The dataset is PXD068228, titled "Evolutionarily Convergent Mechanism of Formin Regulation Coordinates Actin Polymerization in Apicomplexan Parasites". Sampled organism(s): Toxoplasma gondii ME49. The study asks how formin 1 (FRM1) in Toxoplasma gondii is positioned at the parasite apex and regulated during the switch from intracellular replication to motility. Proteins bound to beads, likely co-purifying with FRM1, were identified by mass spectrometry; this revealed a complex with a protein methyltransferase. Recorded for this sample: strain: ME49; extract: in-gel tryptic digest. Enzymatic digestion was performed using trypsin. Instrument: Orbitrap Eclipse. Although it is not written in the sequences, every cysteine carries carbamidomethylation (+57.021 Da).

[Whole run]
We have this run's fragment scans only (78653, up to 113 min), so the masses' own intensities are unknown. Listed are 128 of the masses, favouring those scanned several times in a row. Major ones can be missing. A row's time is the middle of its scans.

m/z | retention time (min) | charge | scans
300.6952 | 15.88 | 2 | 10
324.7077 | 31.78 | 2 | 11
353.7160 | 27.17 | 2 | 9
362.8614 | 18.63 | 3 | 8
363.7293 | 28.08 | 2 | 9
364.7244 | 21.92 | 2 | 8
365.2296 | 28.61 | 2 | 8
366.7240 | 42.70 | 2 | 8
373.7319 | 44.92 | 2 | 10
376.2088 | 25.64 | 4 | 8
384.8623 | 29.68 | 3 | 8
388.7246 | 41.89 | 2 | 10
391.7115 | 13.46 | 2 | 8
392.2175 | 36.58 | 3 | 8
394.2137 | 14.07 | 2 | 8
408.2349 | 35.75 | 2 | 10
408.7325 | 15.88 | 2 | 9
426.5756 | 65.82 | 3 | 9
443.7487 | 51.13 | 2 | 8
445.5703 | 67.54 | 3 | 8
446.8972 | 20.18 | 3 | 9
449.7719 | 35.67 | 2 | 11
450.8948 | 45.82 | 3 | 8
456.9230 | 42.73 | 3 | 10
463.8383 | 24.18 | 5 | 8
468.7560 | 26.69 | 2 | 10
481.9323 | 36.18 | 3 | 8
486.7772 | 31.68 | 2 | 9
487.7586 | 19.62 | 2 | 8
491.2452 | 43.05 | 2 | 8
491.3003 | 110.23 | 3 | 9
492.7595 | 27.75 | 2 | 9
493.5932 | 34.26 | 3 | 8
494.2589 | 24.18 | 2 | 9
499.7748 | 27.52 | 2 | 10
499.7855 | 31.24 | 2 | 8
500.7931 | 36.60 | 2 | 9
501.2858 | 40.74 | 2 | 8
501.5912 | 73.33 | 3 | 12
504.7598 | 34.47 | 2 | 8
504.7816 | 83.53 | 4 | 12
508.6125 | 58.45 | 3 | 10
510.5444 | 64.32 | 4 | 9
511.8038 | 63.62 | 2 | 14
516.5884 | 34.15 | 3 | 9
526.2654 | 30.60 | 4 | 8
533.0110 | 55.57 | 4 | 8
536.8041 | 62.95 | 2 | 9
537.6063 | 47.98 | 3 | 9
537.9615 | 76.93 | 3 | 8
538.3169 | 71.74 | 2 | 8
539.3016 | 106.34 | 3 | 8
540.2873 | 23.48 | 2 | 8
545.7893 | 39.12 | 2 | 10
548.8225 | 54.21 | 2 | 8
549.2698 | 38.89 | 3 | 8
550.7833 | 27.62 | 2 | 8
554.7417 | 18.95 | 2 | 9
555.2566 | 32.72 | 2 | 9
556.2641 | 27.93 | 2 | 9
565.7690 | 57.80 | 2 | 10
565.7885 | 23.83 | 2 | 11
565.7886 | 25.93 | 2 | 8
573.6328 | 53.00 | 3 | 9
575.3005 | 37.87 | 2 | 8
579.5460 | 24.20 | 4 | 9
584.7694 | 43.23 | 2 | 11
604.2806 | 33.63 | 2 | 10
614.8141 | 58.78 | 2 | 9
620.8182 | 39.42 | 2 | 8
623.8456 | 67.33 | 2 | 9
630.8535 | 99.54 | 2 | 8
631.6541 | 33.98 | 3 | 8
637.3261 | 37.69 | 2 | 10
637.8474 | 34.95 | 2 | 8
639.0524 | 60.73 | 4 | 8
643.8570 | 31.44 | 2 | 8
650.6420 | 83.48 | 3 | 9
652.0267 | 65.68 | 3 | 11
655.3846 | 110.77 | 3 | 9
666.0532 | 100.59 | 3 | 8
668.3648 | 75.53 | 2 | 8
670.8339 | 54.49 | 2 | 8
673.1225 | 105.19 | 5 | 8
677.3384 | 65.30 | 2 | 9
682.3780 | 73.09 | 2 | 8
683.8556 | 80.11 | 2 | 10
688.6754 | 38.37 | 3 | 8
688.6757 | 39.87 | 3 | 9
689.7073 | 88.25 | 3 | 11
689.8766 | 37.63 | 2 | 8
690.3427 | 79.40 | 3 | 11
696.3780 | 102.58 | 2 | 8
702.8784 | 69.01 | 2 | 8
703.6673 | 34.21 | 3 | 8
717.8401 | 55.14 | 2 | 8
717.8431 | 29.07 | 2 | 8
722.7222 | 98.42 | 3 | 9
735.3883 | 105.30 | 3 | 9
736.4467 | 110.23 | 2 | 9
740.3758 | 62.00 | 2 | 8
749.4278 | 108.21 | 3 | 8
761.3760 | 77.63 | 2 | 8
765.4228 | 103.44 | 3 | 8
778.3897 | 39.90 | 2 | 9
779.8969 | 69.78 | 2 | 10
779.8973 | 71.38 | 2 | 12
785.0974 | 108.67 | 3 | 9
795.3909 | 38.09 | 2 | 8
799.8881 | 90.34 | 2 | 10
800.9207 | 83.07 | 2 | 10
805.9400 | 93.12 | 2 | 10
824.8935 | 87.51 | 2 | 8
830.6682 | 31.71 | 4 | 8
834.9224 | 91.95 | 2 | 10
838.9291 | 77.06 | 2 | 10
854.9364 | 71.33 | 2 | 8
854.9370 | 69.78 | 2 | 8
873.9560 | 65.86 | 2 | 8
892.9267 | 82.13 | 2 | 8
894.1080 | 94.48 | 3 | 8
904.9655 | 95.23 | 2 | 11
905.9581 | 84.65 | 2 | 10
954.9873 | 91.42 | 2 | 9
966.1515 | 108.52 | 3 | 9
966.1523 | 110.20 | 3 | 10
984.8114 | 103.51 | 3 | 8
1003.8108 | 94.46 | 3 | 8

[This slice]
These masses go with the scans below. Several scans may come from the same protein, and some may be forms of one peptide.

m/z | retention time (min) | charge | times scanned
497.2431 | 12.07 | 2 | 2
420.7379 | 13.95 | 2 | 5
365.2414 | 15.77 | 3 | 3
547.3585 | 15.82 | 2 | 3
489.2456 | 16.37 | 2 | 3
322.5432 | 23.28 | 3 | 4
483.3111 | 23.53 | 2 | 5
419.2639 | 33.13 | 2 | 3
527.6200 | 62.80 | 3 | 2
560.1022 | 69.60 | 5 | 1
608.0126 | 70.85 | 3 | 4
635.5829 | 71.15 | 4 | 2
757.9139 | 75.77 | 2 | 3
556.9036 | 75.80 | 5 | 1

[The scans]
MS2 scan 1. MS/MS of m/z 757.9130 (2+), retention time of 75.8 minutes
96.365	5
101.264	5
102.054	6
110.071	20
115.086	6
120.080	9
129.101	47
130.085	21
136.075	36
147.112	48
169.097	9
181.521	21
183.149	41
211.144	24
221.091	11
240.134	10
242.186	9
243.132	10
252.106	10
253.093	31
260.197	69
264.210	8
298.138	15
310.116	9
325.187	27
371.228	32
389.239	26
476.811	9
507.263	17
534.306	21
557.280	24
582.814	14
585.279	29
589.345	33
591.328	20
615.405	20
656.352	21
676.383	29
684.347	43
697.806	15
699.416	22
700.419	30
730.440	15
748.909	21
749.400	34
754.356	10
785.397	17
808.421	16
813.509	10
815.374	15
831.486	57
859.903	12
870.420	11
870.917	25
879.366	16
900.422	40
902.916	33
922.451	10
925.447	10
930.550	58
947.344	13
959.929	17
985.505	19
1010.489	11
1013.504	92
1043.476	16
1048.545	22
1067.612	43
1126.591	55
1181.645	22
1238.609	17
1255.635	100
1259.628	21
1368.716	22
Proposed peptide: YGINHVTDLIEIK (confidence 99%)
Source protein: 60S ribosomal protein L7a (RPL7A, A0A125YW75)
Marked peaks: 102.054 -> imm(E) | 110.071 -> imm(H) | 129.101 -> y1-H2O+ | 130.085 -> y1-NH3+ | 136.075 -> imm(Y) | 147.112 -> y1+ | 221.091 -> b2+ | 242.186 -> y2-H2O+ | 243.132 -> internal-IE | 260.197 -> y2+ | 371.228 -> y3-H2O+ | 389.239 -> y3+ | 507.263 -> b9++ | 534.306 -> y9++ | 557.280 -> a5+ | 582.814 -> y10-NH3++ | 585.279 -> b5+ | 591.328 -> y10++ | 615.405 -> y5+ | 656.352 -> a6+ | 676.383 -> y12++ | 684.347 -> b6+ | 730.440 -> y6+ | 748.909 -> prec-H2O++ | 749.400 -> prec-NH3++ | 785.397 -> b7+ | 831.486 -> y7+ | 900.422 -> b8+ | 930.550 -> y8+ | 985.505 -> a9+ | 1013.504 -> b9+ | 1067.612 -> y9+ | 1126.591 -> b10+ | 1181.645 -> y10+ | 1238.609 -> b11-NH3+ | 1255.635 -> b11+ | 1368.716 -> b12+

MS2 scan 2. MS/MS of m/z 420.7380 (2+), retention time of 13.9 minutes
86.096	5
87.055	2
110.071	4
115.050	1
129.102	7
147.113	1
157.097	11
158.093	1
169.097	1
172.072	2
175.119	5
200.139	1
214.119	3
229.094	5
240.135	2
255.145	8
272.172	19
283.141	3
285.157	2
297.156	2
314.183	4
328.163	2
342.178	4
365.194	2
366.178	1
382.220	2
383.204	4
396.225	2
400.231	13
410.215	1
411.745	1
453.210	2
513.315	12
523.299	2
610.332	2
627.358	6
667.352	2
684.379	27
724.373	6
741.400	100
Proposed peptide: VGGNIQPR (confidence 99%)
Source protein: 60S ribosomal protein L7a (RPL7A, A0A125YW75)
Marked peaks: 86.096 -> imm(L/I) | 87.055 -> imm(N) | 115.050 -> internal-GG | 129.102 -> a2+ | 157.097 -> b2+ | 158.093 -> y1-NH3+ | 172.072 -> internal-GN | 175.119 -> y1+ | 214.119 -> b3+ | 229.094 -> internal-GGN | 255.145 -> y2-NH3+ | 272.172 -> y2+ | 285.157 -> internal-GNI | 314.183 -> y5++ | 328.163 -> b4+ | 342.178 -> internal-GGNI | 382.220 -> y3-H2O+ | 383.204 -> y3-NH3+ | 400.231 -> y3+ | 513.315 -> y4+ | 610.332 -> y5-NH3+ | 627.358 -> y5+ | 667.352 -> y6-NH3+ | 684.379 -> y6+ | 724.373 -> y7-NH3+ | 741.400 -> y7+

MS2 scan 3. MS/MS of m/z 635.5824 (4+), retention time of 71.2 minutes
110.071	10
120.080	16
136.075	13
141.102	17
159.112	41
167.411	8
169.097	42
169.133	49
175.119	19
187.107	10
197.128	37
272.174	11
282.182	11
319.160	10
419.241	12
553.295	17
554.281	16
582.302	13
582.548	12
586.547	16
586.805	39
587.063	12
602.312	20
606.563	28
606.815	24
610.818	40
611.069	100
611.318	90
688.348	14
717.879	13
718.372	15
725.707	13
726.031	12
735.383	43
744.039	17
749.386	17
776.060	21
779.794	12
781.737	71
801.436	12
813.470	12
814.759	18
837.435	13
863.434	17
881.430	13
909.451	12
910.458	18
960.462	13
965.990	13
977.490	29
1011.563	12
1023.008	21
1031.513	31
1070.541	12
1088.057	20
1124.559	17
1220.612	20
Proposed peptide: VPPAINQFTHTLDKNQTSQLMR (confidence 99%)
Source protein: 60S ribosomal protein L7a (RPL7A, A0A125YW75)
Marked peaks: 110.071 -> imm(H) | 120.080 -> imm(F) | 141.102 -> internal-PA-CO | 169.097 -> internal-PA | 169.133 -> a2+ | 175.119 -> y1+ | 197.128 -> b2+ | 282.182 -> internal-PAI | 419.241 -> y3+ | 553.295 -> b10++ | 602.312 -> b16+++ | 610.818 -> y10++ | 717.879 -> b13++ | 725.707 -> y18+++ | 735.383 -> y6+ | 749.386 -> y19+++ | 781.737 -> y20+++ | 863.434 -> y7+ | 910.458 -> y15++ | 960.462 -> y8-NH3+ | 965.990 -> y16-NH3++ | 977.490 -> y8+ | 1023.008 -> y17-NH3++ | 1031.513 -> y17++ | 1088.057 -> y18++ | 1220.612 -> y10+

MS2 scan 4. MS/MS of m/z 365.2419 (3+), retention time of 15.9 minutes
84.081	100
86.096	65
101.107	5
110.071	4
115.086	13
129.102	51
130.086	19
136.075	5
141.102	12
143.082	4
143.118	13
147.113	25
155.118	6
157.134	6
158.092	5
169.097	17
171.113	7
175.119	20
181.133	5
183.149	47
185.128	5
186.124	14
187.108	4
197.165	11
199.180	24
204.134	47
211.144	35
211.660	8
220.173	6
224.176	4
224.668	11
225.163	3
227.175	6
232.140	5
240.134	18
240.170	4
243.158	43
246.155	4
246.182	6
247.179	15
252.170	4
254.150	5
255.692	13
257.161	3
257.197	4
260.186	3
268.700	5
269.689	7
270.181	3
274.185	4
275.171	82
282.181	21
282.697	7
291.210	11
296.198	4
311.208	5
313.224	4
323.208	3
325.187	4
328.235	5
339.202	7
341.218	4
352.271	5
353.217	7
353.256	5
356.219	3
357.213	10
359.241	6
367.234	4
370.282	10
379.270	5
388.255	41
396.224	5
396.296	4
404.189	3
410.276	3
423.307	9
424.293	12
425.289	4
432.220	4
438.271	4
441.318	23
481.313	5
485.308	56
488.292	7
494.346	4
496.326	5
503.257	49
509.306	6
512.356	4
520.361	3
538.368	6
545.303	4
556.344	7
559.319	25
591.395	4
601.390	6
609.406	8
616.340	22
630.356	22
Proposed peptide: KKLPAAPLAGK (confidence 98%)
Source protein: 60S ribosomal protein L7a (RPL7A, A0A125YW75)
Marked peaks: 84.081 -> imm(K-NH3) | 86.096 -> imm(L/I) | 101.107 -> a1+ | 129.102 -> b2++ | 130.086 -> y1-NH3+ | 147.113 -> y1+ | 186.124 -> y2-H2O+ | 187.108 -> y2-NH3+ | 204.134 -> y2+ | 225.163 -> b4-H2O++ | 240.134 -> internal-PAA | 240.170 -> b2-NH3+ | 243.158 -> y5++ | 257.161 -> y3-H2O+ | 257.197 -> b2+ | 269.689 -> b5++ | 275.171 -> y3+ | 282.181 -> internal-LPA | 339.202 -> internal-PLAG | 352.271 -> b3-H2O+ | 353.217 -> internal-LPAA | 353.256 -> b3-NH3+ | 359.241 -> prec-H2O+++ | 370.282 -> b3+ | 388.255 -> y4+ | 410.276 -> b8++ | 485.308 -> y5+ | 520.361 -> b5-H2O+ | 538.368 -> b5+ | 556.344 -> y6+ | 591.395 -> b6-H2O+ | 609.406 -> b6+

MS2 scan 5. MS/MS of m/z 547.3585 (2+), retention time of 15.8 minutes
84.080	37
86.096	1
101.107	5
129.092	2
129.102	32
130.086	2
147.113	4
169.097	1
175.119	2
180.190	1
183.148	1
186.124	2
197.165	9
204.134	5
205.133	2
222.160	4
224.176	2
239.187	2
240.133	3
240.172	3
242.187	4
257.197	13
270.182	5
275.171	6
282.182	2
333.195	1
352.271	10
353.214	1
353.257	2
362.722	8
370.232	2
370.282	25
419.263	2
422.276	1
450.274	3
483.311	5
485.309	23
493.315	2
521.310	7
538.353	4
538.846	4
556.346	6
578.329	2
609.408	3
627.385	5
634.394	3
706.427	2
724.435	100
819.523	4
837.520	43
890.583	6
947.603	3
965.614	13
The same neutral mass as scan 4, at another charge and at about the same time. The peaks in common include scan 4's b2+, b3+, b6+, y1+, y2+, y3+, y5+ and y6+.
Proposed peptide: KKLPAAPLAGK (confidence 99%)
Source protein: 60S ribosomal protein L7a (RPL7A, A0A125YW75)
Marked peaks: 84.080 -> imm(K-NH3) | 86.096 -> imm(L/I) | 101.107 -> a1+ | 129.102 -> y1-H2O+ | 130.086 -> y1-NH3+ | 147.113 -> y1+ | 169.097 -> internal-PA | 186.124 -> y2-H2O+ | 204.134 -> y2+ | 239.187 -> b2-H2O+ | 240.133 -> internal-PAA | 240.172 -> b2-NH3+ | 242.187 -> internal-KL | 257.197 -> b2+ | 275.171 -> y3+ | 282.182 -> internal-LPA | 352.271 -> b3-H2O+ | 353.257 -> b3-NH3+ | 362.722 -> y8++ | 370.282 -> b3+ | 419.263 -> y9++ | 450.274 -> internal-PAAPL | 483.311 -> y10++ | 485.309 -> y5+ | 521.310 -> internal-PAAPLA | 538.353 -> prec-H2O++ | 538.846 -> prec-NH3++ | 556.346 -> y6+ | 609.408 -> b6+ | 627.385 -> y7+ | 724.435 -> y8+ | 837.520 -> y9+ | 890.583 -> b9+ | 947.603 -> b10+ | 965.614 -> y10+

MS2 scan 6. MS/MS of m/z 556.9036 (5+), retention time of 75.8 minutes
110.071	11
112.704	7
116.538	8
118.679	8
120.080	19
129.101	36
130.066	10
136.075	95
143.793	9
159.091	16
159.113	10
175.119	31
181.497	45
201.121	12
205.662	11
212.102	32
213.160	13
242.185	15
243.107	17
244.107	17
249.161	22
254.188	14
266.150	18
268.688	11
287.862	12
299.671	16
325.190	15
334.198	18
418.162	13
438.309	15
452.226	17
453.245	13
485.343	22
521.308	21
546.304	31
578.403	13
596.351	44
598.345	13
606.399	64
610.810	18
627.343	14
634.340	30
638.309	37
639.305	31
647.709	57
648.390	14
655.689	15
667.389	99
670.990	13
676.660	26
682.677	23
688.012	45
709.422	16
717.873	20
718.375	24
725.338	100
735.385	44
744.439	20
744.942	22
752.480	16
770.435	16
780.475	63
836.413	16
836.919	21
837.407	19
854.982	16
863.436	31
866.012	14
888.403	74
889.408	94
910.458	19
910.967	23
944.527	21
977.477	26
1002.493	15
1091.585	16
Against scan 3, this peptide measures about 241.18 Da heavier. The peaks in common include that scan's y1+, y6+, y7+, y8+, y10++ and y15++. Shifted by that mass: that scan's b2+ to 438.309 (b4+ here).
Proposed peptide: LKVPPAINQFTHTLDKNQTSQLMR (confidence 99%)
Source protein: 60S ribosomal protein L7a (RPL7A, A0A125YW75)
Marked peaks: 110.071 -> imm(H) | 120.080 -> imm(F) | 175.119 -> y1+ | 242.185 -> b2+ | 266.150 -> internal-PPA | 438.309 -> b4+ | 453.245 -> internal-THTL | 578.403 -> a6+ | 596.351 -> b11-H2O++ | 606.399 -> b6+ | 610.810 -> y10++ | 634.340 -> y5+ | 688.012 -> y17+++ | 717.873 -> y12++ | 718.375 -> y12++ isotope | 735.385 -> y6+ | 836.919 -> y14++ | 863.436 -> y7+ | 910.458 -> y15++ | 910.967 -> y15++ isotope | 977.477 -> y8+
Looks chimeric with: ARPSLAALYSWNYR (3+), giving 452.226 -> y3+ | 638.309 -> y4+ | 667.389 -> b7+ | 725.338 -> y5+ | 780.475 -> b8+ | 888.403 -> y6+

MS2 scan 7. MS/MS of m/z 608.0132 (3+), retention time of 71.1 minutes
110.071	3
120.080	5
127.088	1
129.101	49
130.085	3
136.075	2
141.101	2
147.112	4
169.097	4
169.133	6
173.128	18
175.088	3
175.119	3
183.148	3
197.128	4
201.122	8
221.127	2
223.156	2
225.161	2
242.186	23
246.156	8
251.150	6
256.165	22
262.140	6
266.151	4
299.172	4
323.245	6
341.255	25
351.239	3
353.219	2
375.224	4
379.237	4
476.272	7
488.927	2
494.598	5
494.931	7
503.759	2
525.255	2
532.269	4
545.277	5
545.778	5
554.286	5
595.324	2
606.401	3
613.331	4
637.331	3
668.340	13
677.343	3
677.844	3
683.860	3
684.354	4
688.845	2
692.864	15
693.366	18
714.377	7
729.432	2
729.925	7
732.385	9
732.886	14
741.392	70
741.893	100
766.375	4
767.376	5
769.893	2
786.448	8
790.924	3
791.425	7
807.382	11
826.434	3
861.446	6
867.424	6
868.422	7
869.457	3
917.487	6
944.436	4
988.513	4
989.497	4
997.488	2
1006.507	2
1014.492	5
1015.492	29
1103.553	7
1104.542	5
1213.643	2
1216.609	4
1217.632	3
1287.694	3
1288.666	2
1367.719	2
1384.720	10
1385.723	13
Proposed peptide: LKVPPAINQFTHTLDK (confidence 99%)
Source protein: 60S ribosomal protein L7a (RPL7A, A0A125YW75)
Marked peaks: 110.071 -> imm(H) | 120.080 -> imm(F) | 129.101 -> y1-H2O+ | 130.085 -> y1-NH3+ | 147.112 -> y1+ | 225.161 -> b2-NH3+ | 242.186 -> b2+ | 262.140 -> y2+ | 266.151 -> internal-PPA | 299.172 -> internal-AIN | 323.245 -> b3-H2O+ | 341.255 -> b3+ | 351.239 -> b7-H2O++ | 375.224 -> y3+ | 476.272 -> y4+ | 494.598 -> y13+++ | 494.931 -> y13+++ isotope | 595.324 -> y5-H2O+ | 606.401 -> b6+ | 613.331 -> y5+ | 683.860 -> y12-H2O++ | 684.354 -> y12-NH3++ | 692.864 -> y12++ | 693.366 -> y12++ isotope | 714.377 -> y6+ | 732.385 -> y13-H2O++ | 732.886 -> y13-H2O++ isotope | 741.392 -> y13++ | 741.893 -> y13++ isotope | 790.924 -> y14++ | 861.446 -> y7+ | 989.497 -> y8+ | 1103.553 -> y9+ | 1384.720 -> y12+ | 1385.723 -> y12+ isotope

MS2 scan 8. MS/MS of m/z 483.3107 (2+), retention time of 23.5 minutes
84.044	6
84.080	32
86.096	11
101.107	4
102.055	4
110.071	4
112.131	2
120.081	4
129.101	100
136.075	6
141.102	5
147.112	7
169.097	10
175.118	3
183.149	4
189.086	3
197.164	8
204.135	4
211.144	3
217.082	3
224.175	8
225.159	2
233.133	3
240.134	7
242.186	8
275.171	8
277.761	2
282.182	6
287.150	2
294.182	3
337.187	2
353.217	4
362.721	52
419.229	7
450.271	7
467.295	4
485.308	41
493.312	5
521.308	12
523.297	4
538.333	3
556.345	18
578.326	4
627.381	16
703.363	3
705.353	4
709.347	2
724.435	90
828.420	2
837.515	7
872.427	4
Against scan 5, this peptide measures about 128.10 Da lighter. Shared peaks include scan 5's y2+, y3+, y5+, y6+, y7+, y8+, y8++ and y9+. Moved by the same mass: scan 5's b3+ to 242.186 (b2+ here).
Proposed peptide: KLPAAPLAGK (confidence 99%)
Source protein: 60S ribosomal protein L7a (RPL7A, A0A125YW75)
Marked peaks: 84.080 -> imm(K-NH3) | 86.096 -> imm(L/I) | 101.107 -> a1+ | 129.101 -> y1-H2O+ | 141.102 -> internal-PA-CO | 147.112 -> y1+ | 169.097 -> internal-PA | 183.149 -> internal-LP-CO | 204.135 -> y2+ | 211.144 -> internal-LP | 224.175 -> b2-H2O+ | 225.159 -> b2-NH3+ | 240.134 -> internal-PAA | 242.186 -> b2+ | 275.171 -> y3+ | 282.182 -> internal-LPA | 337.187 -> internal-PAAP | 353.217 -> internal-LPAA | 362.721 -> y8++ | 450.271 -> internal-PAAPL | 485.308 -> y5+ | 521.308 -> internal-PAAPLA | 556.345 -> y6+ | 627.381 -> y7+ | 724.435 -> y8+ | 837.515 -> y9+

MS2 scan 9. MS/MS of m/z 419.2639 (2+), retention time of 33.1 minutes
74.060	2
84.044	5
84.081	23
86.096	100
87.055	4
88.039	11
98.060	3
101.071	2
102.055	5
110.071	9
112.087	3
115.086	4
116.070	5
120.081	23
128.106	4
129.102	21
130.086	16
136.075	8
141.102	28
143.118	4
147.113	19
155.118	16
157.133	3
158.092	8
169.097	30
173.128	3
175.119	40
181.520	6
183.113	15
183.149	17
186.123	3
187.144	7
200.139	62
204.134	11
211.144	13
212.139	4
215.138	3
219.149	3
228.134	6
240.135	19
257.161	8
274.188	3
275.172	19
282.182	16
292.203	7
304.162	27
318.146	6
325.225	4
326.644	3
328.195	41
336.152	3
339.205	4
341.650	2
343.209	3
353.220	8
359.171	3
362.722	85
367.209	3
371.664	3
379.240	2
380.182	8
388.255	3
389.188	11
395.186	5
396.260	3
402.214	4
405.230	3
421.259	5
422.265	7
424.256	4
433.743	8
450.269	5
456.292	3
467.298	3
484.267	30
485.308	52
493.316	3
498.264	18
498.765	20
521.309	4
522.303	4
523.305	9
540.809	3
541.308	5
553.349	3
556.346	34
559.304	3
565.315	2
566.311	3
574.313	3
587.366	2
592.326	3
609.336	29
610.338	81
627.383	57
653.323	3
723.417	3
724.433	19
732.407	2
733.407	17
Relative to scan 8, the neutral mass is about 128.09 Da lighter. Recurring here: scan 8's y1+, y2+, y3+, y5+, y6+, y7+, y8+ and y8++.
Proposed peptide: LPAAPLAGK (confidence 99%)
Source protein: 60S ribosomal protein L7a (RPL7A, A0A125YW75)
Marked peaks: 84.081 -> imm(K-NH3) | 86.096 -> imm(L/I) | 129.102 -> y1-H2O+ | 130.086 -> y1-NH3+ | 147.113 -> y1+ | 183.149 -> a2+ | 186.123 -> y2-H2O+ | 204.134 -> y2+ | 211.144 -> b2+ | 240.135 -> internal-PAA | 257.161 -> y3-H2O+ | 275.172 -> y3+ | 282.182 -> b3+ | 325.225 -> a4+ | 339.205 -> internal-PLAG | 353.220 -> b4+ | 362.722 -> y8++ | 388.255 -> y4+ | 450.269 -> b5+ | 485.308 -> y5+ | 521.309 -> internal-PAAPLA | 556.346 -> y6+ | 627.383 -> y7+ | 724.433 -> y8+

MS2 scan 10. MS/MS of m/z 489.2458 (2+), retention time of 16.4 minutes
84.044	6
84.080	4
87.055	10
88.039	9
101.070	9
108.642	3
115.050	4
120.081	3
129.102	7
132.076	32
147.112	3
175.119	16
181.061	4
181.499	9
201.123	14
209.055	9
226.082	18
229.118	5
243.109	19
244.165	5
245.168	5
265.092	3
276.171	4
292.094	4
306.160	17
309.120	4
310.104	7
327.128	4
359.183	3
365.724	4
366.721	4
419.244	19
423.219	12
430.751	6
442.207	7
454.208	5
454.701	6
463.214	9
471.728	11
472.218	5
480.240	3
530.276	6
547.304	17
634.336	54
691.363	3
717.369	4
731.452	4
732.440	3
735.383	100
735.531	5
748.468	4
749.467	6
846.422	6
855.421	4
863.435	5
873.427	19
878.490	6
Compared with scan 3, this peptide measures about 1561.82 Da lighter. Recurring here: that scan's y1+, y3+, y6+ and y7+.
Proposed peptide: NQTSQLMR (confidence 99%)
Source protein: 60S ribosomal protein L7a (RPL7A, A0A125YW75)
Marked peaks: 84.044 -> imm(Q-NH3) | 87.055 -> a1+ | 101.070 -> imm(Q) | 175.119 -> y1+ | 226.082 -> b2-NH3+ | 243.109 -> b2+ | 306.160 -> y2+ | 327.128 -> b3-NH3+ | 419.244 -> y3+ | 423.219 -> y7-H2O++ | 480.240 -> prec-H2O++ | 530.276 -> y4-NH3+ | 547.304 -> y4+ | 634.336 -> y5+ | 717.369 -> y6-H2O+ | 735.383 -> y6+ | 846.422 -> y7-NH3+ | 863.435 -> y7+

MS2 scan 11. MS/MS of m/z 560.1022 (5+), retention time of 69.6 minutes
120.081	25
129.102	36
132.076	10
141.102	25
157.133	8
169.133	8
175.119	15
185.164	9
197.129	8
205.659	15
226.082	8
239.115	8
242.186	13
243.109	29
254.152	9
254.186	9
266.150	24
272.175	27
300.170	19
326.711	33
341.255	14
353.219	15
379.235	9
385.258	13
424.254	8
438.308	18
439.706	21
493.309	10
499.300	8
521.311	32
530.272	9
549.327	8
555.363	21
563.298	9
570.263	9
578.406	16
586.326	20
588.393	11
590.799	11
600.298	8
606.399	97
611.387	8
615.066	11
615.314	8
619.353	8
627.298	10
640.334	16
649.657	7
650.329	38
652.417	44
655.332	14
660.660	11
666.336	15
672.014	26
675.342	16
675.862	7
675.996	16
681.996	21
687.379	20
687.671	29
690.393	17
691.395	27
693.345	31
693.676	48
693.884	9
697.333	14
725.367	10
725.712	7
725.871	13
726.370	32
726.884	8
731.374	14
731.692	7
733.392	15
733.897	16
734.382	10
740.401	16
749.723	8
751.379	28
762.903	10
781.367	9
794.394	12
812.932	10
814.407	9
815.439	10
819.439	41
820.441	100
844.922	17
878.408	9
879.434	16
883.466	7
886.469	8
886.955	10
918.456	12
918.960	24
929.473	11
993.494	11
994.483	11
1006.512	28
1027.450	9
Against scan 6, the neutral mass is about 15.99 Da heavier. Shared peaks include that scan's b2+, b4+, b6+ and y1+. Shifted by that mass, divided by the ion's charge: that scan's y5+ to 650.329, y6+ to 751.379, y7+ to 879.434, y12++ to 725.871, y14++ to 844.922.
Proposed peptide: LKVPPAINQFTHTLDKNQTSQLM(+15.99)R (confidence 99%)
Source protein: 60S ribosomal protein L7a (RPL7A, A0A125YW75)
Marked peaks: 120.081 -> imm(F) | 175.119 -> y1+ | 242.186 -> b2+ | 266.150 -> internal-PPA | 341.255 -> b3+ | 379.235 -> internal-PPAI | 438.308 -> b4+ | 499.300 -> y4-CH4SO+ | 563.298 -> y4+ | 578.406 -> a6+ | 588.393 -> b6-H2O+ | 606.399 -> b6+ | 650.329 -> y5+ | 655.332 -> y16+++ | 666.336 -> y11-H2O++ | 675.342 -> y11++ | 687.379 -> y6-CH4SO+ | 693.345 -> y17+++ | 693.676 -> y17+++ isotope | 725.871 -> y12++ | 751.379 -> y6+ | 794.394 -> y13++ | 815.439 -> y7-CH4SO+ | 844.922 -> y14++ | 879.434 -> y7+ | 918.456 -> y15++ | 918.960 -> y15++ isotope
Looks chimeric with: IWEAAYLPR (2+), giving 300.170 -> b2+ | 385.258 -> y3+ | 619.353 -> y5+ | 690.393 -> y6+ | 819.439 -> y7+

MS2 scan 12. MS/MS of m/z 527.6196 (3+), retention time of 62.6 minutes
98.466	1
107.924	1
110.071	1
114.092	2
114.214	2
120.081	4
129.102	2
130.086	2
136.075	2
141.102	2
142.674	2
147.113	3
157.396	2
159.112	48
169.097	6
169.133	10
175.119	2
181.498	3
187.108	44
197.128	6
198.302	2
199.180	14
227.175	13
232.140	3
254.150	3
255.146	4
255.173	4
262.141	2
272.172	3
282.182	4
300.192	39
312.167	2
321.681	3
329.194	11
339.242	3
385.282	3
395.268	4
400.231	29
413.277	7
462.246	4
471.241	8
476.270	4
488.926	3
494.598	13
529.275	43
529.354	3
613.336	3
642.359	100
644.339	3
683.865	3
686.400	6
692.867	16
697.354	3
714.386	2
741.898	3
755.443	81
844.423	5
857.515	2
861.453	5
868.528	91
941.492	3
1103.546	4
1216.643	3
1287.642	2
Against scan 7, this peptide measures about 241.18 Da lighter. Recurring here: that scan's y2+, y4+, y5+, y6+, y7+, y9+, y12++ and y13+++.
Proposed peptide: VPPAINQFTHTLDK (confidence 90%)
Source protein: 60S ribosomal protein L7a (RPL7A, A0A125YW75)
Marked peaks: 110.071 -> imm(H) | 120.081 -> imm(F) | 129.102 -> y1-H2O+ | 130.086 -> y1-NH3+ | 147.113 -> y1+ | 169.133 -> a2+ | 197.128 -> b2+ | 262.141 -> y2+ | 462.246 -> y12+++ | 476.270 -> y4+ | 494.598 -> y13+++ | 613.336 -> y5+ | 644.339 -> y11++ | 683.865 -> y12-H2O++ | 692.867 -> y12++ | 697.354 -> y6-NH3+ | 714.386 -> y6+ | 844.423 -> y7-NH3+ | 861.453 -> y7+ | 1103.546 -> y9+ | 1216.643 -> y10+

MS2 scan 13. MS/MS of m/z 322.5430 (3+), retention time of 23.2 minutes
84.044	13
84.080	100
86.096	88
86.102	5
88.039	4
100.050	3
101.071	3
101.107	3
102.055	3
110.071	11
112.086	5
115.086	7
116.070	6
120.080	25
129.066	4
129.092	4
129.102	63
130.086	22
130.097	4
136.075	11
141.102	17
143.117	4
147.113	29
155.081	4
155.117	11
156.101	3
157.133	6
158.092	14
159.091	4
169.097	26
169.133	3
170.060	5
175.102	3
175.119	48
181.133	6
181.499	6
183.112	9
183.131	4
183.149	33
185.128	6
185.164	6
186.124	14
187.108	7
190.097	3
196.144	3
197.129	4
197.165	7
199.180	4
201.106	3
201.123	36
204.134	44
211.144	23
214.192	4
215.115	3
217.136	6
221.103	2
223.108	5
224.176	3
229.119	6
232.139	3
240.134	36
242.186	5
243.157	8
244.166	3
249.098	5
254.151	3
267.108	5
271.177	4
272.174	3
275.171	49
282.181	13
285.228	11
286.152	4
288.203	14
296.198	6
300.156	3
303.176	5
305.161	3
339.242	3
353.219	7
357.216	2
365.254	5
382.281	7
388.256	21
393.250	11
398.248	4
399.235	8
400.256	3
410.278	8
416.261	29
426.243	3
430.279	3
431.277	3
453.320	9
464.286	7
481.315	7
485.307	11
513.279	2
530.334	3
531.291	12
The same neutral mass as scan 8, in a different charge state and at about the same time. The peaks in common include scan 8's b2+, y1+, y2+, y3+ and y5+.
Proposed peptide: KLPAAPLAGK (confidence 99%)
Source protein: 60S ribosomal protein L7a (RPL7A, A0A125YW75)
Marked peaks: 84.080 -> imm(K-NH3) | 86.096 -> imm(L/I) | 101.107 -> a1+ | 129.102 -> y1-H2O+ | 130.086 -> y1-NH3+ | 147.113 -> y1+ | 186.124 -> y2-H2O+ | 187.108 -> y2-NH3+ | 197.129 -> b4-NH3++ | 204.134 -> y2+ | 214.192 -> a2+ | 224.176 -> b2-H2O+ | 240.134 -> internal-PAA | 242.186 -> b2+ | 243.157 -> y5++ | 275.171 -> y3+ | 282.181 -> internal-LPA | 339.242 -> b3+ | 353.219 -> internal-LPAA | 382.281 -> a4+ | 388.256 -> y4+ | 393.250 -> b4-NH3+ | 410.278 -> b4+ | 453.320 -> a5+ | 464.286 -> b5-NH3+ | 481.315 -> b5+ | 485.307 -> y5+

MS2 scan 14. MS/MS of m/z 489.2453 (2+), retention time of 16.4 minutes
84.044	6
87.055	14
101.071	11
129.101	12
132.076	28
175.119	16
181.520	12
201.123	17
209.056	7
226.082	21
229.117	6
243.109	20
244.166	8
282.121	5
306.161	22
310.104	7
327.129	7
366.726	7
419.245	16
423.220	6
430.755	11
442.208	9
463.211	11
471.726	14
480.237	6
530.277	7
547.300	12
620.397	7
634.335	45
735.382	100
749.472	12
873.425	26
The same precursor as scan 10 and at about the same time. Shared peaks include scan 10's b2+, y1+, y2+, y3+, y4+, y5+ and y6+.
Proposed peptide: NQTSQLMR (confidence 99%)
Source protein: 60S ribosomal protein L7a (RPL7A, A0A125YW75)
Marked peaks: 84.044 -> imm(Q-NH3) | 87.055 -> a1+ | 101.071 -> imm(Q) | 175.119 -> y1+ | 226.082 -> b2-NH3+ | 243.109 -> b2+ | 306.161 -> y2+ | 327.129 -> b3-NH3+ | 419.245 -> y3+ | 423.220 -> y7-H2O++ | 480.237 -> prec-H2O++ | 530.277 -> y4-NH3+ | 547.300 -> y4+ | 634.335 -> y5+ | 735.382 -> y6+

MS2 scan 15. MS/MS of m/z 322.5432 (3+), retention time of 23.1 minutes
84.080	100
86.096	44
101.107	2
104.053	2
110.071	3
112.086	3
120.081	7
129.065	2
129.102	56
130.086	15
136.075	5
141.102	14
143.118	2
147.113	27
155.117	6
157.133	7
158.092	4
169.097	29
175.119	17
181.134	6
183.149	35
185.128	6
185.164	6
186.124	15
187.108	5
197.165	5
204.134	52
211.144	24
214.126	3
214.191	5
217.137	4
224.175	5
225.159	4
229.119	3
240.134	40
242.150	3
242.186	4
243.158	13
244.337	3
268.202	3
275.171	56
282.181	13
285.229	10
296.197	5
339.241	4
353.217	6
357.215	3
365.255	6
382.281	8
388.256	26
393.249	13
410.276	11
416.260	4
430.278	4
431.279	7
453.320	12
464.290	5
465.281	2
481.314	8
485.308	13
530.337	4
Same precursor as scan 13 and at about the same time. Shared peaks include scan 13's b4+, b5+, y1+, y2+, y3+, y4+, y5+ and y5++.
Proposed peptide: KLPAAPLAGK (confidence 99%)
Source protein: 60S ribosomal protein L7a (RPL7A, A0A125YW75)
Marked peaks: 84.080 -> imm(K-NH3) | 86.096 -> imm(L/I) | 101.107 -> a1+ | 129.102 -> y1-H2O+ | 130.086 -> y1-NH3+ | 147.113 -> y1+ | 186.124 -> y2-H2O+ | 187.108 -> y2-NH3+ | 204.134 -> y2+ | 214.191 -> a2+ | 224.175 -> b2-H2O+ | 225.159 -> b2-NH3+ | 240.134 -> internal-PAA | 242.150 -> y8+++ | 242.186 -> b2+ | 243.158 -> y5++ | 275.171 -> y3+ | 282.181 -> internal-LPA | 339.241 -> b3+ | 353.217 -> internal-LPAA | 382.281 -> a4+ | 388.256 -> y4+ | 393.249 -> b4-NH3+ | 410.276 -> b4+ | 453.320 -> a5+ | 464.290 -> b5-NH3+ | 481.314 -> b5+ | 485.308 -> y5+

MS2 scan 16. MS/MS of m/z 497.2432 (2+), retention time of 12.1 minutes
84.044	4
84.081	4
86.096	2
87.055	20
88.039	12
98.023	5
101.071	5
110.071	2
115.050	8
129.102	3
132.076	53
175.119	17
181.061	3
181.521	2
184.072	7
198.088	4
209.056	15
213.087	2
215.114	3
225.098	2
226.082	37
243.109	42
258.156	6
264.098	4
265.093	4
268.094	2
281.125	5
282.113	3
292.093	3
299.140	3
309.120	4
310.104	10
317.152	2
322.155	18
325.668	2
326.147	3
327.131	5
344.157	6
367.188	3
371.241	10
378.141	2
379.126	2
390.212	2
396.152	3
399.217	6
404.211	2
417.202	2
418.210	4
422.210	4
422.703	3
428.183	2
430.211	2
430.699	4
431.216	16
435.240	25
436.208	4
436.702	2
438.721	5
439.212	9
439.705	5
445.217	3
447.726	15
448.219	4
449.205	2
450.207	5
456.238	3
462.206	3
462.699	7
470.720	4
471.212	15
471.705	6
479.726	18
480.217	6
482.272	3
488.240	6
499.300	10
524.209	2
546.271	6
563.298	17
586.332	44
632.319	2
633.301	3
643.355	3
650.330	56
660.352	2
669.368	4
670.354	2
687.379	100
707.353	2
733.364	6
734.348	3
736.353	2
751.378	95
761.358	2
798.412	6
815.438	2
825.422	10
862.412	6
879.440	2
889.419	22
Against scan 10, the neutral mass is about 15.99 Da heavier. Recurring here: that scan's b2+ and y1+. Moved by the same mass: scan 10's y2+ to 322.155, y3+ to 435.240, y4+ to 563.298, y5+ to 650.330, y6+ to 751.378.
Proposed peptide: NQTSQLM(+15.99)R (confidence 99%)
Source protein: 60S ribosomal protein L7a (RPL7A, A0A125YW75)
Marked peaks: 84.044 -> imm(Q-NH3) | 86.096 -> imm(L/I) | 87.055 -> a1+ | 101.071 -> imm(Q) | 175.119 -> y1+ | 215.114 -> a2+ | 225.098 -> b2-H2O+ | 226.082 -> b2-NH3+ | 243.109 -> b2+ | 258.156 -> y2-CH4SO+ | 317.152 -> y5-NH3++ | 322.155 -> y2+ | 325.668 -> y5++ | 326.147 -> b3-H2O+ | 327.131 -> b3-NH3+ | 344.157 -> b3+ | 367.188 -> y6-H2O++ | 371.241 -> y3-CH4SO+ | 418.210 -> y3-NH3+ | 431.216 -> y7-H2O++ | 435.240 -> y3+ | 488.240 -> prec-H2O++ | 499.300 -> y4-CH4SO+ | 546.271 -> y4-NH3+ | 563.298 -> y4+ | 586.332 -> y5-CH4SO+ | 632.319 -> y5-H2O+ | 633.301 -> y5-NH3+ | 650.330 -> y5+ | 687.379 -> y6-CH4SO+ | 733.364 -> y6-H2O+ | 734.348 -> y6-NH3+ | 751.378 -> y6+ | 815.438 -> y7-CH4SO+ | 862.412 -> y7-NH3+ | 879.440 -> y7+

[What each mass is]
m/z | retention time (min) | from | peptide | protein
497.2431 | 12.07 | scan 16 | NQTSQLM(+15.99)R | RPL7A
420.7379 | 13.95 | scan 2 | VGGNIQPR | RPL7A
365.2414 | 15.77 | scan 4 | KKLPAAPLAGK | RPL7A
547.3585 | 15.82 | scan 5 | KKLPAAPLAGK | RPL7A
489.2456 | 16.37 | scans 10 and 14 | NQTSQLMR | RPL7A
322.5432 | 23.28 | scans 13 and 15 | KLPAAPLAGK | RPL7A
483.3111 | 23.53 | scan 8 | KLPAAPLAGK | RPL7A
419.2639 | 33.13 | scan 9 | LPAAPLAGK | RPL7A
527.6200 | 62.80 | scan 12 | VPPAINQFTHTLDK | RPL7A
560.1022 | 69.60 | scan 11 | LKVPPAINQFTHTLDKNQTSQLM(+15.99)R | RPL7A
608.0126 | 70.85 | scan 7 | LKVPPAINQFTHTLDK | RPL7A
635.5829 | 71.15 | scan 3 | VPPAINQFTHTLDKNQTSQLMR | RPL7A
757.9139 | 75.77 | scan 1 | YGINHVTDLIEIK | RPL7A
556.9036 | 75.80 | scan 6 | LKVPPAINQFTHTLDKNQTSQLMR | RPL7A

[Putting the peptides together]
- Scans 1, 2, 3, 4, 5, 6, 7, 8, 9, 10, 11, 12, 13, 14, 15 and 16: 10 peptides of 60S ribosomal protein L7a (RPL7A, A0A125YW75). These scans cover residues 19-29, 49-56, 82-105 and 145-157 of its 276 residues.